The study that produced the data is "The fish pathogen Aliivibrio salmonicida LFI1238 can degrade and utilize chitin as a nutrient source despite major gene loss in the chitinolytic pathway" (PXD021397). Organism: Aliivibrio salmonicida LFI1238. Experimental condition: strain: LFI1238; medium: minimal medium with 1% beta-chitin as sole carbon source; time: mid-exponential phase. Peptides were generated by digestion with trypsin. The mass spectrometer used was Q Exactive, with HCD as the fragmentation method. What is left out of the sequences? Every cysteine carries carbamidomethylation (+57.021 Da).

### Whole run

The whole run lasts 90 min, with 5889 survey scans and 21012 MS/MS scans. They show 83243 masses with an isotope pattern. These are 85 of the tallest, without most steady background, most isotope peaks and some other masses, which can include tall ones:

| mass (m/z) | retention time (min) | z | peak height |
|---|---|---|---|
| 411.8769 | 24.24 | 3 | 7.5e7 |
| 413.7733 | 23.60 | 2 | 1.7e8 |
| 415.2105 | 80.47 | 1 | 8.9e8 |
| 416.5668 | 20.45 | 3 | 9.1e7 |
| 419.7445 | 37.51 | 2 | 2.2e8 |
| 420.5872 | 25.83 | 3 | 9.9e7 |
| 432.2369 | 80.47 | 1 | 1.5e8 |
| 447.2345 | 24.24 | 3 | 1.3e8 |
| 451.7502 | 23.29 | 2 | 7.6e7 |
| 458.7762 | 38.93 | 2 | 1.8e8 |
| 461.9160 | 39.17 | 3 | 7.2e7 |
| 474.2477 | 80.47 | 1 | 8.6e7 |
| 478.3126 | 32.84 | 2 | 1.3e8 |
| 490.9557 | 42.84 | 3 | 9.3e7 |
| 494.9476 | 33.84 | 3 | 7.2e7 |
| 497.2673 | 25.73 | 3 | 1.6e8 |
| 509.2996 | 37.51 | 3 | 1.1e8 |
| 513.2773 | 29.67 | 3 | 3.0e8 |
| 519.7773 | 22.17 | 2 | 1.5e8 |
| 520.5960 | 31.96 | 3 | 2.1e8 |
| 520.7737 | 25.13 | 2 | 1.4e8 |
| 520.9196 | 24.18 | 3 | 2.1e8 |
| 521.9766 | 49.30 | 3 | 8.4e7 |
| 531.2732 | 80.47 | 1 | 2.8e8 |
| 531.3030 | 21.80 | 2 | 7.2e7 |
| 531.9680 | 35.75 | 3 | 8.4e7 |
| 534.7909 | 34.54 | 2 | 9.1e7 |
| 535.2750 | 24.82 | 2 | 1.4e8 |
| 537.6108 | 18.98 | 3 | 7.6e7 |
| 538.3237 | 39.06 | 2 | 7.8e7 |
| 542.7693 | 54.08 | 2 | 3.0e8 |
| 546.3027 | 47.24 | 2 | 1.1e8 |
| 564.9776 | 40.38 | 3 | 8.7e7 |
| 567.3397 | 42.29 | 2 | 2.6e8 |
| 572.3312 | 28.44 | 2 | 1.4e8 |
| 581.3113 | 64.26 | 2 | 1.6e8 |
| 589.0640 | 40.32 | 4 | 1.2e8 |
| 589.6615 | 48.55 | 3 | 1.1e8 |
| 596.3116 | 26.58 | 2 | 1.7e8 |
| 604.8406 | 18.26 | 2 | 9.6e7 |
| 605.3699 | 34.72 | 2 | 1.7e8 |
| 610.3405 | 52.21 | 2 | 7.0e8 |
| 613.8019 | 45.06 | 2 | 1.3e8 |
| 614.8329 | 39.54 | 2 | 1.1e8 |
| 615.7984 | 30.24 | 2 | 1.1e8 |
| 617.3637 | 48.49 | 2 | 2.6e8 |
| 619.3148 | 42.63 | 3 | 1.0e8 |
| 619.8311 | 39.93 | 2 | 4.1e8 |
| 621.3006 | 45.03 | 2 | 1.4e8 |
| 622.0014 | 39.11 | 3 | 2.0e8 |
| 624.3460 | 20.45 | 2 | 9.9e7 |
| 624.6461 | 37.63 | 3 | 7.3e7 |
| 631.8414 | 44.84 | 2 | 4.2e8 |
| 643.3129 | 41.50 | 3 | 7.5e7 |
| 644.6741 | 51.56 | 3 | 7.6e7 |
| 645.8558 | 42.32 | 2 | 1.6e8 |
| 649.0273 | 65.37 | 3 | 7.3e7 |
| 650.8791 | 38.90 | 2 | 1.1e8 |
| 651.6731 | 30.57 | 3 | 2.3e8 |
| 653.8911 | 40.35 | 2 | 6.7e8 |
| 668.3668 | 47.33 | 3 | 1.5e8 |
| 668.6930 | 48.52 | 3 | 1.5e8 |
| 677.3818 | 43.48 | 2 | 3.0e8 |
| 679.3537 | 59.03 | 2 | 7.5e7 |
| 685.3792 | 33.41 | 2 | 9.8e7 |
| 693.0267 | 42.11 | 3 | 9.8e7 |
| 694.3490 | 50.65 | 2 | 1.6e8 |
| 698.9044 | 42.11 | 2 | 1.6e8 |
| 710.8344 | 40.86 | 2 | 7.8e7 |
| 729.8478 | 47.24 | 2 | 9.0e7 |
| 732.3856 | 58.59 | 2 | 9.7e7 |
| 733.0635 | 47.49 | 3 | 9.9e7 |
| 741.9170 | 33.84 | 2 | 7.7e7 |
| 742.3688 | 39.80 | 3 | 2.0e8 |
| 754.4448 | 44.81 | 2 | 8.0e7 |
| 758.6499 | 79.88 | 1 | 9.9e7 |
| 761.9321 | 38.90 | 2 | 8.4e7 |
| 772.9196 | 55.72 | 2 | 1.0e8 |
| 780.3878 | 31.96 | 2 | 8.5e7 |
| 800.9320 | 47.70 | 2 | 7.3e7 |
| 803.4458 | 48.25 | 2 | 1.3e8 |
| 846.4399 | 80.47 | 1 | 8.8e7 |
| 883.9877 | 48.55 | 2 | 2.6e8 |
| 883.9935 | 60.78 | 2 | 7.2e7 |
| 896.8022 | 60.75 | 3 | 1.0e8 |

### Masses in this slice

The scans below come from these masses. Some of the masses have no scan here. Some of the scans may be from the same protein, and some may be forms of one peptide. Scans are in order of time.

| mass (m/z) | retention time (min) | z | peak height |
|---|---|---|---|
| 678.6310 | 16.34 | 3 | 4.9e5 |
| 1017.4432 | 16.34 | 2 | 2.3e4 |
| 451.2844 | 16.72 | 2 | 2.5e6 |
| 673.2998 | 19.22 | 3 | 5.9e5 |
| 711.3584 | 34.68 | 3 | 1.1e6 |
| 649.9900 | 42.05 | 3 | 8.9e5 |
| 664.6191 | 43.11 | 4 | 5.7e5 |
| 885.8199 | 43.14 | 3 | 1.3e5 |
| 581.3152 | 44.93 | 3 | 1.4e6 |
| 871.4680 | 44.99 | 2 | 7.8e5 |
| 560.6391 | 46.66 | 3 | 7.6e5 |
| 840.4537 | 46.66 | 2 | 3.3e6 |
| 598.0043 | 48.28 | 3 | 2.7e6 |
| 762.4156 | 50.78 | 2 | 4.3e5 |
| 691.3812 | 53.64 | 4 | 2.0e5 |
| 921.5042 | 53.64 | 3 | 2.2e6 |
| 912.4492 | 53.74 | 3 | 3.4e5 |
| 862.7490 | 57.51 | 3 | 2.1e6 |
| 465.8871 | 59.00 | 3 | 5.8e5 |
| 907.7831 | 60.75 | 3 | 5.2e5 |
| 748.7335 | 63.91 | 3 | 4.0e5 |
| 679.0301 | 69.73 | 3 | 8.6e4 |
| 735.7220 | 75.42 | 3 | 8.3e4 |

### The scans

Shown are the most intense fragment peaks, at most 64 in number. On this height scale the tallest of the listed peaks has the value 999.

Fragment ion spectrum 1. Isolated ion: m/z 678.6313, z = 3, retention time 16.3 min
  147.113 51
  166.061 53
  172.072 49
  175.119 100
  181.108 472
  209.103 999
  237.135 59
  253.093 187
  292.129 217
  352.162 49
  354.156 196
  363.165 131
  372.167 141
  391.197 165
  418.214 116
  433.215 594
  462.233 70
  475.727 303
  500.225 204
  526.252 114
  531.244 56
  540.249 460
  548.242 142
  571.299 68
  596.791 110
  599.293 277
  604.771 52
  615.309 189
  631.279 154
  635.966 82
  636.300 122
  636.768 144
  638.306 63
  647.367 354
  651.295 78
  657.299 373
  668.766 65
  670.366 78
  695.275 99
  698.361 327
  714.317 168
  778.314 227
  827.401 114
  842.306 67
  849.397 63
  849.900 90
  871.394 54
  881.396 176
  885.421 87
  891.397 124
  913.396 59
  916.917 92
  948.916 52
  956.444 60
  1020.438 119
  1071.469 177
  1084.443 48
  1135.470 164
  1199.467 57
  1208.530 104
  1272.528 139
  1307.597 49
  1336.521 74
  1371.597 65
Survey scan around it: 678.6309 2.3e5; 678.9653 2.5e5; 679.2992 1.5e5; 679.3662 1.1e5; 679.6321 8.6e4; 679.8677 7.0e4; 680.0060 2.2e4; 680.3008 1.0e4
Candidate sequences:
1. HAYQVVHDELM(ox)M(ox)DGNSR (confidence 0.99)
Fragment matches:
* 175.119 = y1
* 433.215 = y4
* 548.242 = y5
* 695.275 = y6
* 842.306 = y7
* 1084.443 = y9
* 1199.467 = y10
* 1336.521 = y11
* 668.766 = y11^2
* 913.396 = y15^2
* 948.916 = y16^2
* 209.103 = b2
* 372.167 = b3
* 500.225 = b4
* 599.293 = b5
* 698.361 = b6
* 418.214 = b7^2
* 475.727 = b8^2
* 540.249 = b9^2
* 596.791 = b10^2
* 631.279 = y6-CH4SO
* 778.314 = y7-CH4SO
* 891.397 = y8-CH4SO
* 1020.438 = y9-CH4SO
* 1135.470 = y10-CH4SO
* 1272.528 = y11-CH4SO
* 636.768 = y11-CH4SO^2
* 1371.597 = y12-CH4SO
* 881.396 = y15-CH4SO^2
* 916.917 = y16-CH4SO^2
* 354.156 = b3-H2O
* 531.244 = b9-H2O^2
* 181.108 = a2
* 571.299 = a5
* 670.366 = a6
* 657.299 = p-CH4SO^3
* 172.072 = internal GN
* 237.135 = internal VH
* 253.093 = internal HD
* 292.129 = internal YQ
* 352.162 = internal VHD
* 363.165 = internal AYQ
* 391.197 = internal YQV
* 462.233 = internal AYQV

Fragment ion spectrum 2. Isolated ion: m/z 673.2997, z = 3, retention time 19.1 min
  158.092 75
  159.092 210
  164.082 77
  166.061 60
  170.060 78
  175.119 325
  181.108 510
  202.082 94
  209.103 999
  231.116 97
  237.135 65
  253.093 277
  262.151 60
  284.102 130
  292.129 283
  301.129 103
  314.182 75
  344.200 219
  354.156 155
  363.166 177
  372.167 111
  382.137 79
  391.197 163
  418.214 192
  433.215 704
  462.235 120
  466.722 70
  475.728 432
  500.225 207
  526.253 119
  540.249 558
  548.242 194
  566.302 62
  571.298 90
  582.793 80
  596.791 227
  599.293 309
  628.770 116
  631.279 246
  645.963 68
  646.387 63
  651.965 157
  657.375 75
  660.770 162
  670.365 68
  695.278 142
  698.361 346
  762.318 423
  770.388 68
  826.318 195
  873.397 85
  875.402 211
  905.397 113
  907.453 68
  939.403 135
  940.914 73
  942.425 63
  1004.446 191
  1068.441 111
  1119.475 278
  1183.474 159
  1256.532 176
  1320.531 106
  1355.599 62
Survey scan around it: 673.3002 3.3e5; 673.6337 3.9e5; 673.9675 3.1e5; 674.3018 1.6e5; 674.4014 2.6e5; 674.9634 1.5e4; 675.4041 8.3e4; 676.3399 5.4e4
Compared with scan 1, the neutral mass is about 15.99 Da lighter. Recurring here: scan 1's b7^2, b8^2, b9^2, b10^2, y1, y4, y5 and y6. Shifted by that mass, divided by the ion's charge: that scan's y7 to 826.318, y9 to 1068.441, y10 to 1183.474, y11 to 1320.531, y11^2 to 660.770.
Candidate sequences:
1. HAYQVVHDELMM(ox)DGNSR (confidence 0.98)
Fragment matches:
* 175.119 = y1
* 262.151 = y2
* 433.215 = y4
* 548.242 = y5
* 695.278 = y6
* 826.318 = y7
* 939.403 = y8
* 1068.441 = y9
* 1183.474 = y10
* 1320.531 = y11
* 660.770 = y11^2
* 905.397 = y15^2
* 940.914 = y16^2
* 209.103 = b2
* 372.167 = b3
* 500.225 = b4
* 599.293 = b5
* 698.361 = b6
* 418.214 = b7^2
* 475.728 = b8^2
* 540.249 = b9^2
* 596.791 = b10^2
* 158.092 = y1-NH3
* 631.279 = y6-CH4SO
* 762.318 = y7-CH4SO
* 875.402 = y8-CH4SO
* 1004.446 = y9-CH4SO
* 1119.475 = y10-CH4SO
* 1256.532 = y11-CH4SO
* 628.770 = y11-CH4SO^2
* 1355.599 = y12-CH4SO
* 873.397 = y15-CH4SO^2
* 354.156 = b3-H2O
* 466.722 = b8-H2O^2
* 181.108 = a2
* 571.298 = a5
* 670.365 = a6
* 651.965 = p-CH4SO^3
* 202.082 = internal NS
* 237.135 = internal VH
* 253.093 = internal HD
* 292.129 = internal YQ
* 363.166 = internal AYQ
* 382.137 = internal HDE
* 391.197 = internal YQV
* 462.235 = internal AYQV

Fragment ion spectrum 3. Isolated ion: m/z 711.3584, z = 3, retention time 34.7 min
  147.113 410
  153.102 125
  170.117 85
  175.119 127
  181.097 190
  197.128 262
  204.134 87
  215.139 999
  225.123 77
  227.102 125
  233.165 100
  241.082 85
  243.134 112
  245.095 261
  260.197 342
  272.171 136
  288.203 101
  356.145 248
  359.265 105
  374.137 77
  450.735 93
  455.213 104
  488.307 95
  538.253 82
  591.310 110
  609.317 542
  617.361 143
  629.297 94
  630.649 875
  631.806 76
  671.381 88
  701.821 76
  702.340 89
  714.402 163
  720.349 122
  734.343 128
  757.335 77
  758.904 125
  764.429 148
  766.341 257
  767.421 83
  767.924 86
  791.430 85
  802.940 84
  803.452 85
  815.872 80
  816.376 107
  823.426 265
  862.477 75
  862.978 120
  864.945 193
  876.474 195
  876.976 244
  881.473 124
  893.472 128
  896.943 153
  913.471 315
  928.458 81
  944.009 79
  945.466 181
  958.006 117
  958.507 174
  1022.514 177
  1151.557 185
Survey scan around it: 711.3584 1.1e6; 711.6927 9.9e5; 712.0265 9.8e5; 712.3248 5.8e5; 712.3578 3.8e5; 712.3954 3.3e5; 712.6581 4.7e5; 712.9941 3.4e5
Candidate sequences:
1. EIPM(ox)EGDRLIM(ox)TPEEVIK (confidence 0.99)
Fragment matches:
* 147.113 = y1
* 260.197 = y2
* 359.265 = y3
* 488.307 = y4
* 714.402 = y6
* 758.904 = y13^2
* 823.426 = y14^2
* 896.943 = y15^2
* 945.466 = y16^2
* 630.649 = y16^3
* 243.134 = b2
* 791.430 = y14-CH4SO^2
* 864.945 = y15-CH4SO^2
* 913.471 = y16-CH4SO^2
* 225.123 = b2-H2O
* 215.139 = a2
* 356.145 = internal PEE
* 374.137 = internal PM(ox)E
* 455.213 = internal PEEV

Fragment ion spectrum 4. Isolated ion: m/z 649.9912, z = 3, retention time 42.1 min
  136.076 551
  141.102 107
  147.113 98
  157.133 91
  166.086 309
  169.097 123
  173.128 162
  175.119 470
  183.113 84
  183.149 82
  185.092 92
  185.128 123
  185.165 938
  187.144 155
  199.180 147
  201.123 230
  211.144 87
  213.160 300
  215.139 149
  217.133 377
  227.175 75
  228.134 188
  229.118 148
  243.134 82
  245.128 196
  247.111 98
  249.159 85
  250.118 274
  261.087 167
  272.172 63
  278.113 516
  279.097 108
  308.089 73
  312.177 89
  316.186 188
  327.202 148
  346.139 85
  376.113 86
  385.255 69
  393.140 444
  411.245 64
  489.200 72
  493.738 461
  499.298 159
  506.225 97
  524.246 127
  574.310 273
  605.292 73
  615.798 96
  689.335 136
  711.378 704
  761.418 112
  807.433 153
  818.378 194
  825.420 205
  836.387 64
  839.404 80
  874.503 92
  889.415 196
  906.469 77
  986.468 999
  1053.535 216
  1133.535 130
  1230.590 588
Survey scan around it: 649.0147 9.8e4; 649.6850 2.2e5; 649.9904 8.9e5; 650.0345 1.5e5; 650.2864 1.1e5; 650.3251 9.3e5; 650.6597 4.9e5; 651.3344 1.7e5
Candidate sequences:
1. VINYDLPFPAEDYVHR (confidence 0.99)
Fragment matches:
* 175.119 = y1
* 312.177 = y2
* 411.245 = y3
* 574.310 = y4
* 689.335 = y5
* 818.378 = y6
* 889.415 = y7
* 986.468 = y8
* 493.738 = y8^2
* 1133.535 = y9
* 1230.590 = y10
* 615.798 = y10^2
* 213.160 = b2
* 327.202 = b3
* 605.292 = b5
* 185.165 = a2
* 141.102 = internal PA-CO
* 169.097 = internal PA
* 183.149 = internal LP-CO
* 201.123 = internal DL-CO
* 211.144 = internal LP
* 217.133 = internal PF-CO
* 228.134 = internal IN
* 229.118 = internal DL
* 245.128 = internal PF
* 250.118 = internal NY-CO
* 278.113 = internal NY
* 279.097 = internal YD
* 393.140 = internal NYD
* 506.225 = internal INYD
* 136.076 = imm Y

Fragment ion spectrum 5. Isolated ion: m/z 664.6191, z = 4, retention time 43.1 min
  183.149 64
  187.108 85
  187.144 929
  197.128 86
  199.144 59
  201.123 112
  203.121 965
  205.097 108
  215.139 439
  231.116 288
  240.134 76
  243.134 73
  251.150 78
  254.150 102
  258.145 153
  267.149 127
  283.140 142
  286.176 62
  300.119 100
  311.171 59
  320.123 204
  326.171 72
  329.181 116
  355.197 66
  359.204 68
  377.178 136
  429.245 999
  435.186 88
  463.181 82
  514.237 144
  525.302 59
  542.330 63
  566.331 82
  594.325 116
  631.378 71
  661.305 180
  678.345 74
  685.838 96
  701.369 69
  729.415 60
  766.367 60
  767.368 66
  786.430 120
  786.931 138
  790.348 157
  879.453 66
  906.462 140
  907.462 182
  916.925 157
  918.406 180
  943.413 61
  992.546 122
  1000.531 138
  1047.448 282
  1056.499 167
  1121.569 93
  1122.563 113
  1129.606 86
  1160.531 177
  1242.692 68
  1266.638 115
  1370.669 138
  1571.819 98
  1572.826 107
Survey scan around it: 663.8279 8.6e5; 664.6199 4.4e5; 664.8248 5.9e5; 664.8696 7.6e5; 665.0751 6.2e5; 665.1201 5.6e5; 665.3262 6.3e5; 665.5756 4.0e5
Candidate sequences:
1. TLASLGIGSANVDTIIHHEALIPGQK (confidence 0.90)
Fragment matches:
* 429.245 = y4
* 542.330 = y5
* 992.546 = y9
* 1129.606 = y10
* 1242.692 = y11
* 786.430 = y14^2
* 1000.531 = y19^2
* 215.139 = b2
* 286.176 = b3
* 258.145 = y2-NH3
* 197.128 = b2-H2O
* 355.197 = b4-H2O
* 525.302 = b6-H2O
* 187.144 = a2
* 283.140 = internal PGQ
* 329.181 = internal ASLG
* 786.931 = y14^2 iso1
Likely interfering peptide: MVLTELHPSDYPLLEQEFHSDR [z=4] - b2 231.116, y3 377.178, y4 514.237, y5 661.305, y6 790.348, y7 918.406, y8 1047.448, y9 1160.531, y11 1370.669

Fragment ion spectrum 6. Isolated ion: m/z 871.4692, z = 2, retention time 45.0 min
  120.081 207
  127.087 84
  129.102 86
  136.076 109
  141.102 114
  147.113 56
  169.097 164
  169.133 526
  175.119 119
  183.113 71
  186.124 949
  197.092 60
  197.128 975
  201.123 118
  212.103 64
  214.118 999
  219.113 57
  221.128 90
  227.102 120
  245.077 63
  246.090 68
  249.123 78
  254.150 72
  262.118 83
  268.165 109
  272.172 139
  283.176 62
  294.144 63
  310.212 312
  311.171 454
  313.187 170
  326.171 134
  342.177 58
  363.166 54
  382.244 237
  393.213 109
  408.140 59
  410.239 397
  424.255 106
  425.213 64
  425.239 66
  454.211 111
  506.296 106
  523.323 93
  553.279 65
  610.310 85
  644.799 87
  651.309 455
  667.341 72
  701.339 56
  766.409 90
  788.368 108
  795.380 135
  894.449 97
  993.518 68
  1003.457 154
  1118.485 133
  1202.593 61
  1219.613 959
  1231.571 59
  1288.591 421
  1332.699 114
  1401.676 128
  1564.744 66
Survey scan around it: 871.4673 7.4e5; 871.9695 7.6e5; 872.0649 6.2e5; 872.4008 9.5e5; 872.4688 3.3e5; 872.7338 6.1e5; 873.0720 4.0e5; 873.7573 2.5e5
Candidate sequences:
1. VNPVIPEVVNQVCFK (confidence 0.99)
Fragment matches:
* 147.113 = y1
* 454.211 = y3
* 553.279 = y4
* 795.380 = y6
* 894.449 = y7
* 993.518 = y8
* 1219.613 = y10
* 610.310 = y10^2
* 1332.699 = y11
* 214.118 = b2
* 311.171 = b3
* 410.239 = b4
* 523.323 = b5
* 129.102 = y1-H2O
* 1202.593 = y10-NH3
* 197.092 = b2-NH3
* 294.144 = b3-NH3
* 393.213 = b4-NH3
* 506.296 = b5-NH3
* 186.124 = a2
* 283.176 = a3
* 382.244 = a4
* 169.133 = internal PV-CO
* 197.128 = internal PV
* 212.103 = internal NP
* 227.102 = internal PE
* 310.212 = internal PVI
* 326.171 = internal PEV
* 342.177 = internal VNQ
* 424.255 = internal NPVI
* 425.239 = internal PEVV
* 667.341 = internal PEVVNQ
* 120.081 = imm F
Likely interfering peptide: NVVTFNMDEYIGLDTNHPESYR [z=3] - y1 175.119, b3 313.187, y3 425.213, y5 651.309, y6 788.368, y8 1003.457, y9 1118.485, y10 1231.571, y11 1288.591, y12 1401.676, y13 1564.744

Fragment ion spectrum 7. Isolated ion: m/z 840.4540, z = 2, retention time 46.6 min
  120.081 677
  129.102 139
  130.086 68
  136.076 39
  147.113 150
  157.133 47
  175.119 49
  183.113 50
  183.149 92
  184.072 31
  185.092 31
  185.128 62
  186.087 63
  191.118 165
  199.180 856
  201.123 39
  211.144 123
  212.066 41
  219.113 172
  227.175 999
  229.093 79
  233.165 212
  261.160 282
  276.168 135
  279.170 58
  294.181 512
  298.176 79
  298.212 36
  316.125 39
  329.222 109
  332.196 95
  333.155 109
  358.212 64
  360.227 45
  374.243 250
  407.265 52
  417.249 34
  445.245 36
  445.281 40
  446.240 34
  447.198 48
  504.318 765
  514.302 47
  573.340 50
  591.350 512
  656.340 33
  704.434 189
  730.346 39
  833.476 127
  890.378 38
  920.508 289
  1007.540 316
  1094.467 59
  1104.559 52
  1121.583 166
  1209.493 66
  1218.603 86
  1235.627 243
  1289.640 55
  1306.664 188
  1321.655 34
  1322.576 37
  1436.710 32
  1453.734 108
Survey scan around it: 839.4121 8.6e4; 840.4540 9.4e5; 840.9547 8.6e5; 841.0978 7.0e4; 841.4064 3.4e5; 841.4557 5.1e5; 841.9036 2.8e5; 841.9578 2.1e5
Candidate sequences:
1. ILFANNSSEISPIFK (confidence 0.99)
Fragment matches:
* 147.113 = y1
* 294.181 = y2
* 407.265 = y3
* 504.318 = y4
* 591.350 = y5
* 704.434 = y6
* 833.476 = y7
* 920.508 = y8
* 1007.540 = y9
* 1121.583 = y10
* 1235.627 = y11
* 1306.664 = y12
* 1453.734 = y13
* 227.175 = b2
* 374.243 = b3
* 445.281 = b4
* 129.102 = y1-H2O
* 130.086 = y1-NH3
* 573.340 = y5-H2O
* 1104.559 = y10-NH3
* 1218.603 = y11-NH3
* 1289.640 = y12-NH3
* 1436.710 = y13-NH3
* 656.340 = b6-NH3
* 199.180 = a2
* 183.113 = internal IS-H2O
* 183.149 = internal PI-CO
* 185.092 = internal SP
* 186.087 = internal AN
* 191.118 = internal FA-CO
* 201.123 = internal IS
* 211.144 = internal PI
* 219.113 = internal FA
* 229.093 = internal NN
* 298.176 = internal ISP
* 316.125 = internal NNS
* 332.196 = internal LFA
* 333.155 = internal FAN
* 358.212 = internal PIF
* 445.245 = internal SPIF
* 446.240 = internal LFAN
* 447.198 = internal FANN
* 120.081 = imm F
Likely interfering peptide: LFVIDGFCGANPDTR [z=2] - y1 175.119, b2 261.160, y2 276.168, b3 360.227, y7 730.346, y8 890.378, y10 1094.467, y11 1209.493, y12 1322.576

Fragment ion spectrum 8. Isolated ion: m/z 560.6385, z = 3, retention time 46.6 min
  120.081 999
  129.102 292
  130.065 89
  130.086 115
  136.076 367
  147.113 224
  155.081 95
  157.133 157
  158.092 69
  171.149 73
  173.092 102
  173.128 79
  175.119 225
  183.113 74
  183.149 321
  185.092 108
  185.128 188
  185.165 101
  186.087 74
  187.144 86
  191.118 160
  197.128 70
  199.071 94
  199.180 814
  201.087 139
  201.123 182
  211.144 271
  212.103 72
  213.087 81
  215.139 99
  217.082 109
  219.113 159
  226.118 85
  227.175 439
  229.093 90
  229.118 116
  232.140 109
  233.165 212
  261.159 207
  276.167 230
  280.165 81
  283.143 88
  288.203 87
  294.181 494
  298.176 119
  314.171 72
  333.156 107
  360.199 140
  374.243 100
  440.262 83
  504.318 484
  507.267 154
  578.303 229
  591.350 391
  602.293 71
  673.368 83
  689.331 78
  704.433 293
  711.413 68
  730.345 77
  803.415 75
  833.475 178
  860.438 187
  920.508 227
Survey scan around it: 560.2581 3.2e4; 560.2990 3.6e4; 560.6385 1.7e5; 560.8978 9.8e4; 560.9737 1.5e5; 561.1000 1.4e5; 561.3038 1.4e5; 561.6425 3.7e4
The same neutral mass as scan 7, in a different charge state and at about the same time. Shared peaks include that scan's b3, y1, y2, y4, y5, y6, y7 and y8.
Candidate sequences:
1. ILFANNSSEISPIFK (confidence 0.99)
Fragment matches:
* 147.113 = y1
* 294.181 = y2
* 504.318 = y4
* 591.350 = y5
* 704.433 = y6
* 833.475 = y7
* 920.508 = y8
* 227.175 = b2
* 374.243 = b3
* 673.368 = b6
* 129.102 = y1-H2O
* 130.086 = y1-NH3
* 199.180 = a2
* 158.092 = internal AN-CO
* 173.128 = internal IS-CO
* 183.113 = internal IS-H2O
* 183.149 = internal PI-CO
* 185.092 = internal SP
* 186.087 = internal AN
* 191.118 = internal FA-CO
* 199.071 = internal SE-H2O
* 201.123 = internal IS
* 211.144 = internal PI
* 217.082 = internal SE
* 219.113 = internal FA
* 229.093 = internal NN
* 233.165 = internal LF-CO
* 261.159 = internal LF
* 280.165 = internal ISP-H2O
* 298.176 = internal ISP
* 333.156 = internal FAN
* 120.081 = imm F

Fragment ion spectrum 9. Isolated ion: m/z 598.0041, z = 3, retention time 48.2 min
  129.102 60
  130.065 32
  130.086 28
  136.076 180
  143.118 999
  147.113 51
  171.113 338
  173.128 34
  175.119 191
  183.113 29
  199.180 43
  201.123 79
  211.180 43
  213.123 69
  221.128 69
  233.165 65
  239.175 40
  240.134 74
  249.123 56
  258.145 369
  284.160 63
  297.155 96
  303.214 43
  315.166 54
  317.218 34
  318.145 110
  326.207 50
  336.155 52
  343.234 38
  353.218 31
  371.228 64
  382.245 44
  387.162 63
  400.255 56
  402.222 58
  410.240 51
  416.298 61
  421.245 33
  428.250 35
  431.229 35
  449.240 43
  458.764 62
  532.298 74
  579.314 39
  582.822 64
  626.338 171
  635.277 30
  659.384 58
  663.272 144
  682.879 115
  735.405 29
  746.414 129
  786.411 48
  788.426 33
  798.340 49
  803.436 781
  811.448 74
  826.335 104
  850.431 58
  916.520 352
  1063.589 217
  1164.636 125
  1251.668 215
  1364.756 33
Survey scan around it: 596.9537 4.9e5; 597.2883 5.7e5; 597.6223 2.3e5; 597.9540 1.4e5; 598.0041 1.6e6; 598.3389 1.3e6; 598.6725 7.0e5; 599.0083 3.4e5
Candidate sequences:
1. GLSGLLSTFIGSNELKR (confidence 0.99)
Fragment matches:
* 175.119 = y1
* 303.214 = y2
* 416.298 = y3
* 659.384 = y5
* 746.414 = y6
* 803.436 = y7
* 402.222 = y7^2
* 916.520 = y8
* 458.764 = y8^2
* 1063.589 = y9
* 532.298 = y9^2
* 1164.636 = y10
* 582.822 = y10^2
* 1251.668 = y11
* 626.338 = y11^2
* 1364.756 = y12
* 682.879 = y12^2
* 811.448 = y15^2
* 171.113 = b2
* 258.145 = b3
* 315.166 = b4
* 428.250 = b5
* 786.411 = y7-NH3
* 240.134 = b3-H2O
* 297.155 = b4-H2O
* 410.240 = b5-H2O
* 143.118 = a2
* 400.255 = a5
* 173.128 = internal LS-CO
* 183.113 = internal LS-H2O
* 201.123 = internal LS
* 221.128 = internal TF-CO
* 249.123 = internal TF
* 318.145 = internal STF-H2O
* 336.155 = internal STF
* 353.218 = internal ELK-H2O
* 371.228 = internal ELK
* 449.240 = internal LSTF
Likely interfering peptide: RDDFEYIDGVFDAVK [z=3] - y1 147.113, y3 317.218, b3 387.162, y5 579.314, b5 663.272, y7 735.405, b6 826.335, y8 850.431

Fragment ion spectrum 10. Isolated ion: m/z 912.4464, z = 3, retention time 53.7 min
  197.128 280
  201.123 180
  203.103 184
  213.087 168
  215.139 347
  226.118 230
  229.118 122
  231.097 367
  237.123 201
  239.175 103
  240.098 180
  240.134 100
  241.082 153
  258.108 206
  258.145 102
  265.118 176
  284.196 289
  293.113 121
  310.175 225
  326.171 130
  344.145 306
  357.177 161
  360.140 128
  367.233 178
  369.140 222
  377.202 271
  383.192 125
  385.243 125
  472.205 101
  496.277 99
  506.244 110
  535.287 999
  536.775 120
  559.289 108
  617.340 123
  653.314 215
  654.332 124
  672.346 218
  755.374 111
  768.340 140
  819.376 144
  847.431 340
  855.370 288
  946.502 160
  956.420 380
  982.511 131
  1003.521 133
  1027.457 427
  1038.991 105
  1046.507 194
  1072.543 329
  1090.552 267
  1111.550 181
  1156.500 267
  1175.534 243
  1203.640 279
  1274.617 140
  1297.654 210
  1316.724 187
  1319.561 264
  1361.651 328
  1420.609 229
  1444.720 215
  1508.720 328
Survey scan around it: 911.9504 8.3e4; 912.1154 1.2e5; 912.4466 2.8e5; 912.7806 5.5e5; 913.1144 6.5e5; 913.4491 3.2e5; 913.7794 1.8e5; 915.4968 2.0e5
Candidate sequences:
1. GLLTEEQLDDIFSVENLM(ox)HPQYK (confidence 0.99)
Fragment matches:
* 310.175 = y2
* 535.287 = y4
* 672.346 = y5
* 819.376 = y6
* 1046.507 = y8
* 1274.617 = y10
* 1361.651 = y11
* 1508.720 = y12
* 284.196 = b3
* 385.243 = b4
* 982.511 = y8-CH4SO
* 1111.550 = y9-CH4SO
* 1297.654 = y11-CH4SO
* 1444.720 = y12-CH4SO
* 367.233 = b4-H2O
* 496.277 = b5-H2O
* 344.145 = internal LDD
* 357.177 = internal QLD
* 360.140 = internal TEE
* 472.205 = internal QLDD
Likely interfering peptide: FRELATEVGSLLTYEATSDFETEK [z=3] - y3 377.202, y4 506.244, b5 617.340, y5 653.314, y6 768.340, b7 847.431, y7 855.370, b8 946.502, y8 956.420, b9 1003.521, y9 1027.457, b10 1090.552, y10 1156.500, b11 1203.640, b12 1316.724, y11 1319.561, y12 1420.609

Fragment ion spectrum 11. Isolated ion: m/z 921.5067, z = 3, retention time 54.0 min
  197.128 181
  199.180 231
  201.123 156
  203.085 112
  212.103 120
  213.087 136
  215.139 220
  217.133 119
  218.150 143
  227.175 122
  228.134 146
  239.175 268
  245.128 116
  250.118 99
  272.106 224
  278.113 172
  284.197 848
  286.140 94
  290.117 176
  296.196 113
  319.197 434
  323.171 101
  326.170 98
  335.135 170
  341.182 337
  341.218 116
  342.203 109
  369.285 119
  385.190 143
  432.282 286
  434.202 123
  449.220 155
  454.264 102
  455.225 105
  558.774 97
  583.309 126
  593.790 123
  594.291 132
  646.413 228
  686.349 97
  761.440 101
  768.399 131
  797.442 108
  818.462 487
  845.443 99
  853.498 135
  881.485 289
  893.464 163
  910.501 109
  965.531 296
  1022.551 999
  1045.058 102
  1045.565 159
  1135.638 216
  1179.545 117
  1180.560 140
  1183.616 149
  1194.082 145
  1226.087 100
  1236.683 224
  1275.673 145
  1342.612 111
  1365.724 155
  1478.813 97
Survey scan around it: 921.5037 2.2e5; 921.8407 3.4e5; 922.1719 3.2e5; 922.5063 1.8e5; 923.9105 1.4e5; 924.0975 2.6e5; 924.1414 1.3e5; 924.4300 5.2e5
Candidate sequences:
1. VALINYGVNPDKIETIGFGDTLLTAK (confidence 0.99)
Fragment matches:
* 218.150 = y2
* 319.197 = y3
* 432.282 = y4
* 646.413 = y6
* 761.440 = y7
* 818.462 = y8
* 965.531 = y9
* 1022.551 = y10
* 1135.638 = y11
* 1236.683 = y12
* 1365.724 = y13
* 1478.813 = y14
* 1045.058 = y20^2
* 1183.616 = y22^2
* 284.197 = b3
* 201.123 = y2-NH3
* 197.128 = internal TI-H2O
* 199.180 = internal LI-CO
* 212.103 = internal NP
* 213.087 = internal PD
* 215.139 = internal TI
* 227.175 = internal LI
* 228.134 = internal IN
* 250.118 = internal NY-CO
* 278.113 = internal NY
* 335.135 = internal NYG
* 341.182 = internal PDK
* 341.218 = internal LIN
* 434.202 = internal NYGV
* 454.264 = internal PDKI
* 455.225 = internal NPDK
* 583.309 = internal PDKIE
* 1045.565 = y20^2 iso1

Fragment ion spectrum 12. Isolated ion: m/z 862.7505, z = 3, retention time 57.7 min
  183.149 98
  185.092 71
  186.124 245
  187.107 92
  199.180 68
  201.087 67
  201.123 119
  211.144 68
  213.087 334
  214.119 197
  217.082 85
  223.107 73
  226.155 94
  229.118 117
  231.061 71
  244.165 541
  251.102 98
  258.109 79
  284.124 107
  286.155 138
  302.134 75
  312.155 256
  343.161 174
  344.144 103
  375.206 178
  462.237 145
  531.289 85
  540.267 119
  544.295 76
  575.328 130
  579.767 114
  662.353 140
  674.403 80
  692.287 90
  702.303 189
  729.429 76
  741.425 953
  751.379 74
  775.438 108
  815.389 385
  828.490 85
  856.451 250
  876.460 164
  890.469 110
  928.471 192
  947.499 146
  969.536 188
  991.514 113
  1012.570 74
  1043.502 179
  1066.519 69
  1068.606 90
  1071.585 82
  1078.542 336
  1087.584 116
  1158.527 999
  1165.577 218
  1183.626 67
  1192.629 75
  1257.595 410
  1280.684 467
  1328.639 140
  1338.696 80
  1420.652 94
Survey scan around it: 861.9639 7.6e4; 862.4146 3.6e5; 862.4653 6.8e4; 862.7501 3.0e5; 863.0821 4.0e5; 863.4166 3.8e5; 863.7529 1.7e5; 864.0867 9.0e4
Candidate sequences:
1. DTVRDDLLDDVYSSTDLSLSMPK selected as M+1 (confidence 0.99)
Fragment matches:
* 244.165 = y2
* 375.206 = y3
* 462.237 = y4
* 662.353 = y6
* 775.438 = y7
* 890.469 = y8
* 991.514 = y9
* 1078.542 = y10
* 1165.577 = y11
* 1328.639 = y12
* 217.082 = b2
* 702.303 = b6
* 815.389 = b7
* 928.471 = b8
* 1043.502 = b9
* 1158.527 = b10
* 579.767 = b10^2
* 1257.595 = b11
* 1420.652 = b12
* 226.155 = y2-H2O
* 223.107 = y4-NH3^2
* 201.123 = internal TV
* 229.118 = internal DL
* 231.061 = internal DD
* 251.102 = internal YS
* 344.144 = internal DDL

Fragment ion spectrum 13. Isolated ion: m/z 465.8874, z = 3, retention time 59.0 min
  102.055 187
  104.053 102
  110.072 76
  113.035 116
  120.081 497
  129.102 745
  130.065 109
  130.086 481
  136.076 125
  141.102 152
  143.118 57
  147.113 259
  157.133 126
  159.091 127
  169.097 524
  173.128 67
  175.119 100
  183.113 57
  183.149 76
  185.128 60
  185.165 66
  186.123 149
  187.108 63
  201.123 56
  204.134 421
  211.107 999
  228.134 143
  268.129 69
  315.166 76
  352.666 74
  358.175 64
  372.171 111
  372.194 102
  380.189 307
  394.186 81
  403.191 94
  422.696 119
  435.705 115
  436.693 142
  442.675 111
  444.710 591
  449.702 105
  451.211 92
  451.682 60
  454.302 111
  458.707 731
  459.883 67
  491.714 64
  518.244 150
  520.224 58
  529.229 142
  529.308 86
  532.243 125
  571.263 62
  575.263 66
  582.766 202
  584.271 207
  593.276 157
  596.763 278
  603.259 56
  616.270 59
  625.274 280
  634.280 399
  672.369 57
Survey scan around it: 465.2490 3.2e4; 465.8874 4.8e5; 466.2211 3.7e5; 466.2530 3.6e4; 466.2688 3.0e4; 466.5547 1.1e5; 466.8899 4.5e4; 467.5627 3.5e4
Candidate sequences:
1. DWDRLETFDAK (confidence 0.65)
2. something else (confidence 0.35)
Fragment matches:
* 147.113 = y1
* 458.707 = b7^2
* 532.243 = b8^2
* 625.274 = b10^2
* 129.102 = y1-H2O
* 130.086 = y1-NH3
* 201.123 = y2-NH3
* 315.166 = y3-H2O
* 449.702 = b7-H2O^2
* 616.270 = b10-H2O^2
* 459.883 = p-H2O^3
* 102.055 = imm E
* 120.081 = imm F
* 159.091 = imm W

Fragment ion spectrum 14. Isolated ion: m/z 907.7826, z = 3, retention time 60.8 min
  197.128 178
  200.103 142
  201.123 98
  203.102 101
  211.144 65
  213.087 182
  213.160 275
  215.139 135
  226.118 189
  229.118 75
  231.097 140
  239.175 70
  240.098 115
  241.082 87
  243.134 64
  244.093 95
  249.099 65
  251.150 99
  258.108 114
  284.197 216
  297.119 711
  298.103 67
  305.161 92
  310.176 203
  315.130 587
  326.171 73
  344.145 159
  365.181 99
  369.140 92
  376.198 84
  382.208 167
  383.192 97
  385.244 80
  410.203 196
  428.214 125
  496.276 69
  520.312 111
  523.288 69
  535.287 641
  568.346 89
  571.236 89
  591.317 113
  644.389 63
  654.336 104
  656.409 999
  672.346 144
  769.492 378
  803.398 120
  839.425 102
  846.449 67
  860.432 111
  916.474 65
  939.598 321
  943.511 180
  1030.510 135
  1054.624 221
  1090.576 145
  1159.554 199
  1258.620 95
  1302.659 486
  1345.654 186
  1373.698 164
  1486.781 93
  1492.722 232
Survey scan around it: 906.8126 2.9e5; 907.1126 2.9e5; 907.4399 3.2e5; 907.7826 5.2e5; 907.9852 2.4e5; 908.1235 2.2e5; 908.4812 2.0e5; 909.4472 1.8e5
Candidate sequences:
1. GLLTEEQLDDIFSVENLMHPQYK selected as M+2 (confidence 0.98)
Fragment matches:
* 310.176 = y2
* 535.287 = y4
* 672.346 = y5
* 916.474 = y7
* 1030.510 = y8
* 1159.554 = y9
* 1258.620 = y10
* 1345.654 = y11
* 1492.722 = y12
* 284.197 = b3
* 385.244 = b4
* 496.276 = b5-H2O
* 344.145 = internal LDD

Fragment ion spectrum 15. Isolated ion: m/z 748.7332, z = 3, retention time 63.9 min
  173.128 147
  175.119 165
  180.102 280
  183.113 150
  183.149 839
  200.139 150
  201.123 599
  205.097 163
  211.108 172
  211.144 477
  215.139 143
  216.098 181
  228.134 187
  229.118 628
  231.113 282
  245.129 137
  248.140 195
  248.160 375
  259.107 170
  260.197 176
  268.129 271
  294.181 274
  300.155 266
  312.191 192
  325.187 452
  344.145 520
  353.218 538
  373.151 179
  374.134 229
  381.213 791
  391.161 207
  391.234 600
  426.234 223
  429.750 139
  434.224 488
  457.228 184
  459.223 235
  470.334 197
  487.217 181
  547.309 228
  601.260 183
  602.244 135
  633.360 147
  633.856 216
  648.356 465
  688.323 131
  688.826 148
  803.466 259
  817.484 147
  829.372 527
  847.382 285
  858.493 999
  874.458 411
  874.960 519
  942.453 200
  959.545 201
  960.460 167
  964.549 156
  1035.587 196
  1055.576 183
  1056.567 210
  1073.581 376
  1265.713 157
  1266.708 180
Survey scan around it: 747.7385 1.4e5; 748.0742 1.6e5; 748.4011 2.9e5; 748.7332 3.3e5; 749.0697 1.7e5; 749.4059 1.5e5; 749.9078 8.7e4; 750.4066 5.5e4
Candidate sequences:
1. QFDIDLDLPLNTPITIGETK selected as M+1 (confidence 0.99)
Fragment matches:
* 248.160 = y2
* 434.224 = y4
* 547.309 = y5
* 648.356 = y6
* 858.493 = y8
* 429.750 = y8^2
* 959.545 = y9
* 1073.581 = y10
* 391.161 = b3
* 847.382 = b7
* 960.460 = b8
* 180.102 = y3-H2O^2
* 1055.576 = y10-H2O
* 1265.713 = y12-H2O
* 633.360 = y12-H2O^2
* 633.856 = y12-NH3^2
* 259.107 = b2-NH3
* 373.151 = b3-H2O
* 374.134 = b3-NH3
* 487.217 = b4-NH3
* 601.260 = b5-H2O
* 602.244 = b5-NH3
* 829.372 = b7-H2O
* 942.453 = b8-H2O
* 248.140 = a2
* 294.181 = internal TPI-H2O
* 300.155 = internal IGE
* 312.191 = internal TPI
* 325.187 = internal PLN
* 344.145 = internal DID
* 426.234 = internal PLNT
* 457.228 = internal DIDL
* 1266.708 = y12-H2O iso1

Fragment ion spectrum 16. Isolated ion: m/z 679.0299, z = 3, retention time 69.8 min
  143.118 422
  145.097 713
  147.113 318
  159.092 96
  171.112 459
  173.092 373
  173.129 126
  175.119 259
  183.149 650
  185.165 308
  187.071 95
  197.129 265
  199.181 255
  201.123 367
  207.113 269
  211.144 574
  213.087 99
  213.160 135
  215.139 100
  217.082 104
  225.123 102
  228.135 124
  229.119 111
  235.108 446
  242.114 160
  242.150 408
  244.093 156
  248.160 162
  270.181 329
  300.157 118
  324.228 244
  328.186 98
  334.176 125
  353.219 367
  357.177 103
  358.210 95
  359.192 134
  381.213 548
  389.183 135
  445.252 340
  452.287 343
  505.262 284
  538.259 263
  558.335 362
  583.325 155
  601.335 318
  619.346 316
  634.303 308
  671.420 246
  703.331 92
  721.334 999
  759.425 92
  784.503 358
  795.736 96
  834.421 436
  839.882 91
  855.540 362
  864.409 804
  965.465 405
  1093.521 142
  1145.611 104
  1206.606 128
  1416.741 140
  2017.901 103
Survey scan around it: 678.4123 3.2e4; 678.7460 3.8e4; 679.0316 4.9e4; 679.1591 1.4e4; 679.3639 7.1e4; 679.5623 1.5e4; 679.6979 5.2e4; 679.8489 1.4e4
Candidate sequences:
1. TASFVLPILQMLSEEQTK (confidence 0.99)
Fragment matches:
* 147.113 = y1
* 248.160 = y2
* 505.262 = y4
* 634.303 = y5
* 721.334 = y6
* 834.421 = y7
* 965.465 = y8
* 1093.521 = y9
* 1206.606 = y10
* 1416.741 = y12
* 173.092 = b2
* 619.346 = b6
* 358.210 = y3-H2O
* 359.192 = y3-NH3
* 703.331 = y6-H2O
* 538.259 = y9-H2O^2
* 242.114 = b3-H2O
* 389.183 = b4-H2O
* 601.335 = b6-H2O
* 145.097 = a2
* 324.228 = internal LPI
* 334.176 = internal SFV
* 452.287 = internal PILQ
* 583.325 = internal PILQM

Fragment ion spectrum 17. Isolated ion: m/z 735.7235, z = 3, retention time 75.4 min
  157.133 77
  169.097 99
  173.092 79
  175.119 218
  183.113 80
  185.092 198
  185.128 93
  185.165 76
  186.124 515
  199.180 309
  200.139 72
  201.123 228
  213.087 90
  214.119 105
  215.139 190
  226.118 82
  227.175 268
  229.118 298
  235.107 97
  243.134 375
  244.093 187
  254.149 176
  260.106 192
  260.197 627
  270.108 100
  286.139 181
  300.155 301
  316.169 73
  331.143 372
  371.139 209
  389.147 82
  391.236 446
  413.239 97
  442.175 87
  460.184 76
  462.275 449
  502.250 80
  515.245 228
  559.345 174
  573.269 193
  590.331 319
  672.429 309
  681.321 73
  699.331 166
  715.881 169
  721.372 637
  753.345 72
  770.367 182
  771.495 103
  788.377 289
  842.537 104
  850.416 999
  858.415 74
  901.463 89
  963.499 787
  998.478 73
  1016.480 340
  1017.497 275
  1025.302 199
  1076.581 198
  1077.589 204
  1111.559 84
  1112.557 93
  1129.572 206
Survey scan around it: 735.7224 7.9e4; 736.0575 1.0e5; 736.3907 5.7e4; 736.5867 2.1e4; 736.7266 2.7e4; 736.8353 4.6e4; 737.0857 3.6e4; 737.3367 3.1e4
Candidate sequences:
1. ASLNETTAIDLLLEMQAMIK (confidence 0.99)
Fragment matches:
* 260.197 = y2
* 391.236 = y3
* 462.275 = y4
* 590.331 = y5
* 721.372 = y6
* 850.416 = y7
* 963.499 = y8
* 1076.581 = y9
* 515.245 = b5
* 788.377 = b8
* 901.463 = b9
* 1016.480 = b10
* 1129.572 = b11
* 254.149 = b3-H2O
* 699.331 = b7-H2O
* 770.367 = b8-H2O
* 998.478 = b10-H2O
* 1111.559 = b11-H2O
* 157.133 = internal AI-CO
* 173.092 = internal TA
* 183.113 = internal SL-H2O
* 185.128 = internal AI
* 199.180 = internal LL-CO
* 201.123 = internal SL
* 215.139 = internal LE-CO
* 227.175 = internal LL
* 229.118 = internal ID
* 243.134 = internal LE
* 244.093 = internal NE
* 260.106 = internal MQ
* 300.155 = internal AID
* 316.169 = internal AMI
* 331.143 = internal MQA
* 371.139 = internal EMQ-H2O
* 389.147 = internal EMQ
* 413.239 = internal AIDL
* 460.184 = internal EMQA
* 1077.589 = y9 iso1
* 1112.557 = b11-H2O iso1

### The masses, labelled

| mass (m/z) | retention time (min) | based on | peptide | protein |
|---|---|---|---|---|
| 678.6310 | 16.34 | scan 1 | HAYQVVHDELM(ox)M(ox)DGNSR | gadB |
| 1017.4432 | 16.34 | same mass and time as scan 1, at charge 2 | HAYQVVHDELM(ox)M(ox)DGNSR | gadB |
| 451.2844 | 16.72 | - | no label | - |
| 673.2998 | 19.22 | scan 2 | HAYQVVHDELMM(ox)DGNSR | gadB |
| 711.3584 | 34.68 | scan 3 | EIPM(ox)EGDRLIM(ox)TPEEVIK | gadB |
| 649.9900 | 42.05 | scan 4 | VINYDLPFPAEDYVHR | rhlE |
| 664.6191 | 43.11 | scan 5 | TLASLGIGSANVDTIIHHEALIPGQK | Sporulation-control protein (B6ENZ8) |
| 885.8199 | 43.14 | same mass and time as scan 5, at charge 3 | TLASLGIGSANVDTIIHHEALIPGQK | Sporulation-control protein (B6ENZ8) |
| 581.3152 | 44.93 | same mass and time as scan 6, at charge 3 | VNPVIPEVVNQVCFK | aspA |
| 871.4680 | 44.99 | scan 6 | VNPVIPEVVNQVCFK | aspA |
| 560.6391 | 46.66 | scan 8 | ILFANNSSEISPIFK | Outer membrane protein OmpA family (B6EQ10) |
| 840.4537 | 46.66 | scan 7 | ILFANNSSEISPIFK | Outer membrane protein OmpA family (B6EQ10) |
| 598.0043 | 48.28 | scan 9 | GLSGLLSTFIGSNELKR | Sporulation-control protein (B6ENZ8) |
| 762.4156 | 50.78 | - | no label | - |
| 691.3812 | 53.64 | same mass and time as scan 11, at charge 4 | VALINYGVNPDKIETIGFGDTLLTAK | Outer membrane protein OmpA family (B6EQ10) |
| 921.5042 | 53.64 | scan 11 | VALINYGVNPDKIETIGFGDTLLTAK | Outer membrane protein OmpA family (B6EQ10) |
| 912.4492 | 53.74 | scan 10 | GLLTEEQLDDIFSVENLM(ox)HPQYK | aspA |
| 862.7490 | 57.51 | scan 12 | DTVRDDLLDDVYSSTDLSLSMPK selected as M+1 | gadB |
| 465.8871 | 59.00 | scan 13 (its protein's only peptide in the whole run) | DWDRLETFDAK (uncertain) | HDOD domain-containing protein (B6ERF3), if the peptide is right (rests on one peptide) |
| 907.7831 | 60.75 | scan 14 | GLLTEEQLDDIFSVENLMHPQYK selected as M+2 | aspA |
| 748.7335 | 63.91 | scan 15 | QFDIDLDLPLNTPITIGETK selected as M+1 | Sporulation-control protein (B6ENZ8) |
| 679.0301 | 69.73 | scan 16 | TASFVLPILQMLSEEQTK | rhlE |
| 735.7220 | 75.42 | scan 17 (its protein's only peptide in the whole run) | ASLNETTAIDLLLEMQAMIK | Arsenate reductase (B6EJS7) (rests on one peptide) |

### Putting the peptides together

- Scans 1, 2, 3 and 12: 3 peptides of Glutamate decarboxylase (gadB, B6EJL8). These scans cover residues 7-29, 41-57 and 177-194 of its 464 residues.
- Scans 4 and 16: 2 peptides of DEAD-box ATP-dependent RNA helicase RhpA (rhlE, B6EIK4). These scans cover residues 52-69 and 316-331 of its 398 residues.
- Scans 5, 9 and 15: 3 peptides of Sporulation-control protein (VSAL_I0048, B6ENZ8). These scans cover residues 7-32, 100-119 and 220-236 of its 261 residues.
- Scans 6, 10 and 14: 2 peptides of Aspartate ammonia-lyase (aspA, B6EN72). These scans cover residues 337-351 and 455-477 of its 482 residues.
- Scans 7, 8 and 11: 2 peptides of Outer membrane protein OmpA family (VSAL_II0018, B6EQ10). These scans cover residues 80-94 and 140-165 of its 201 residues.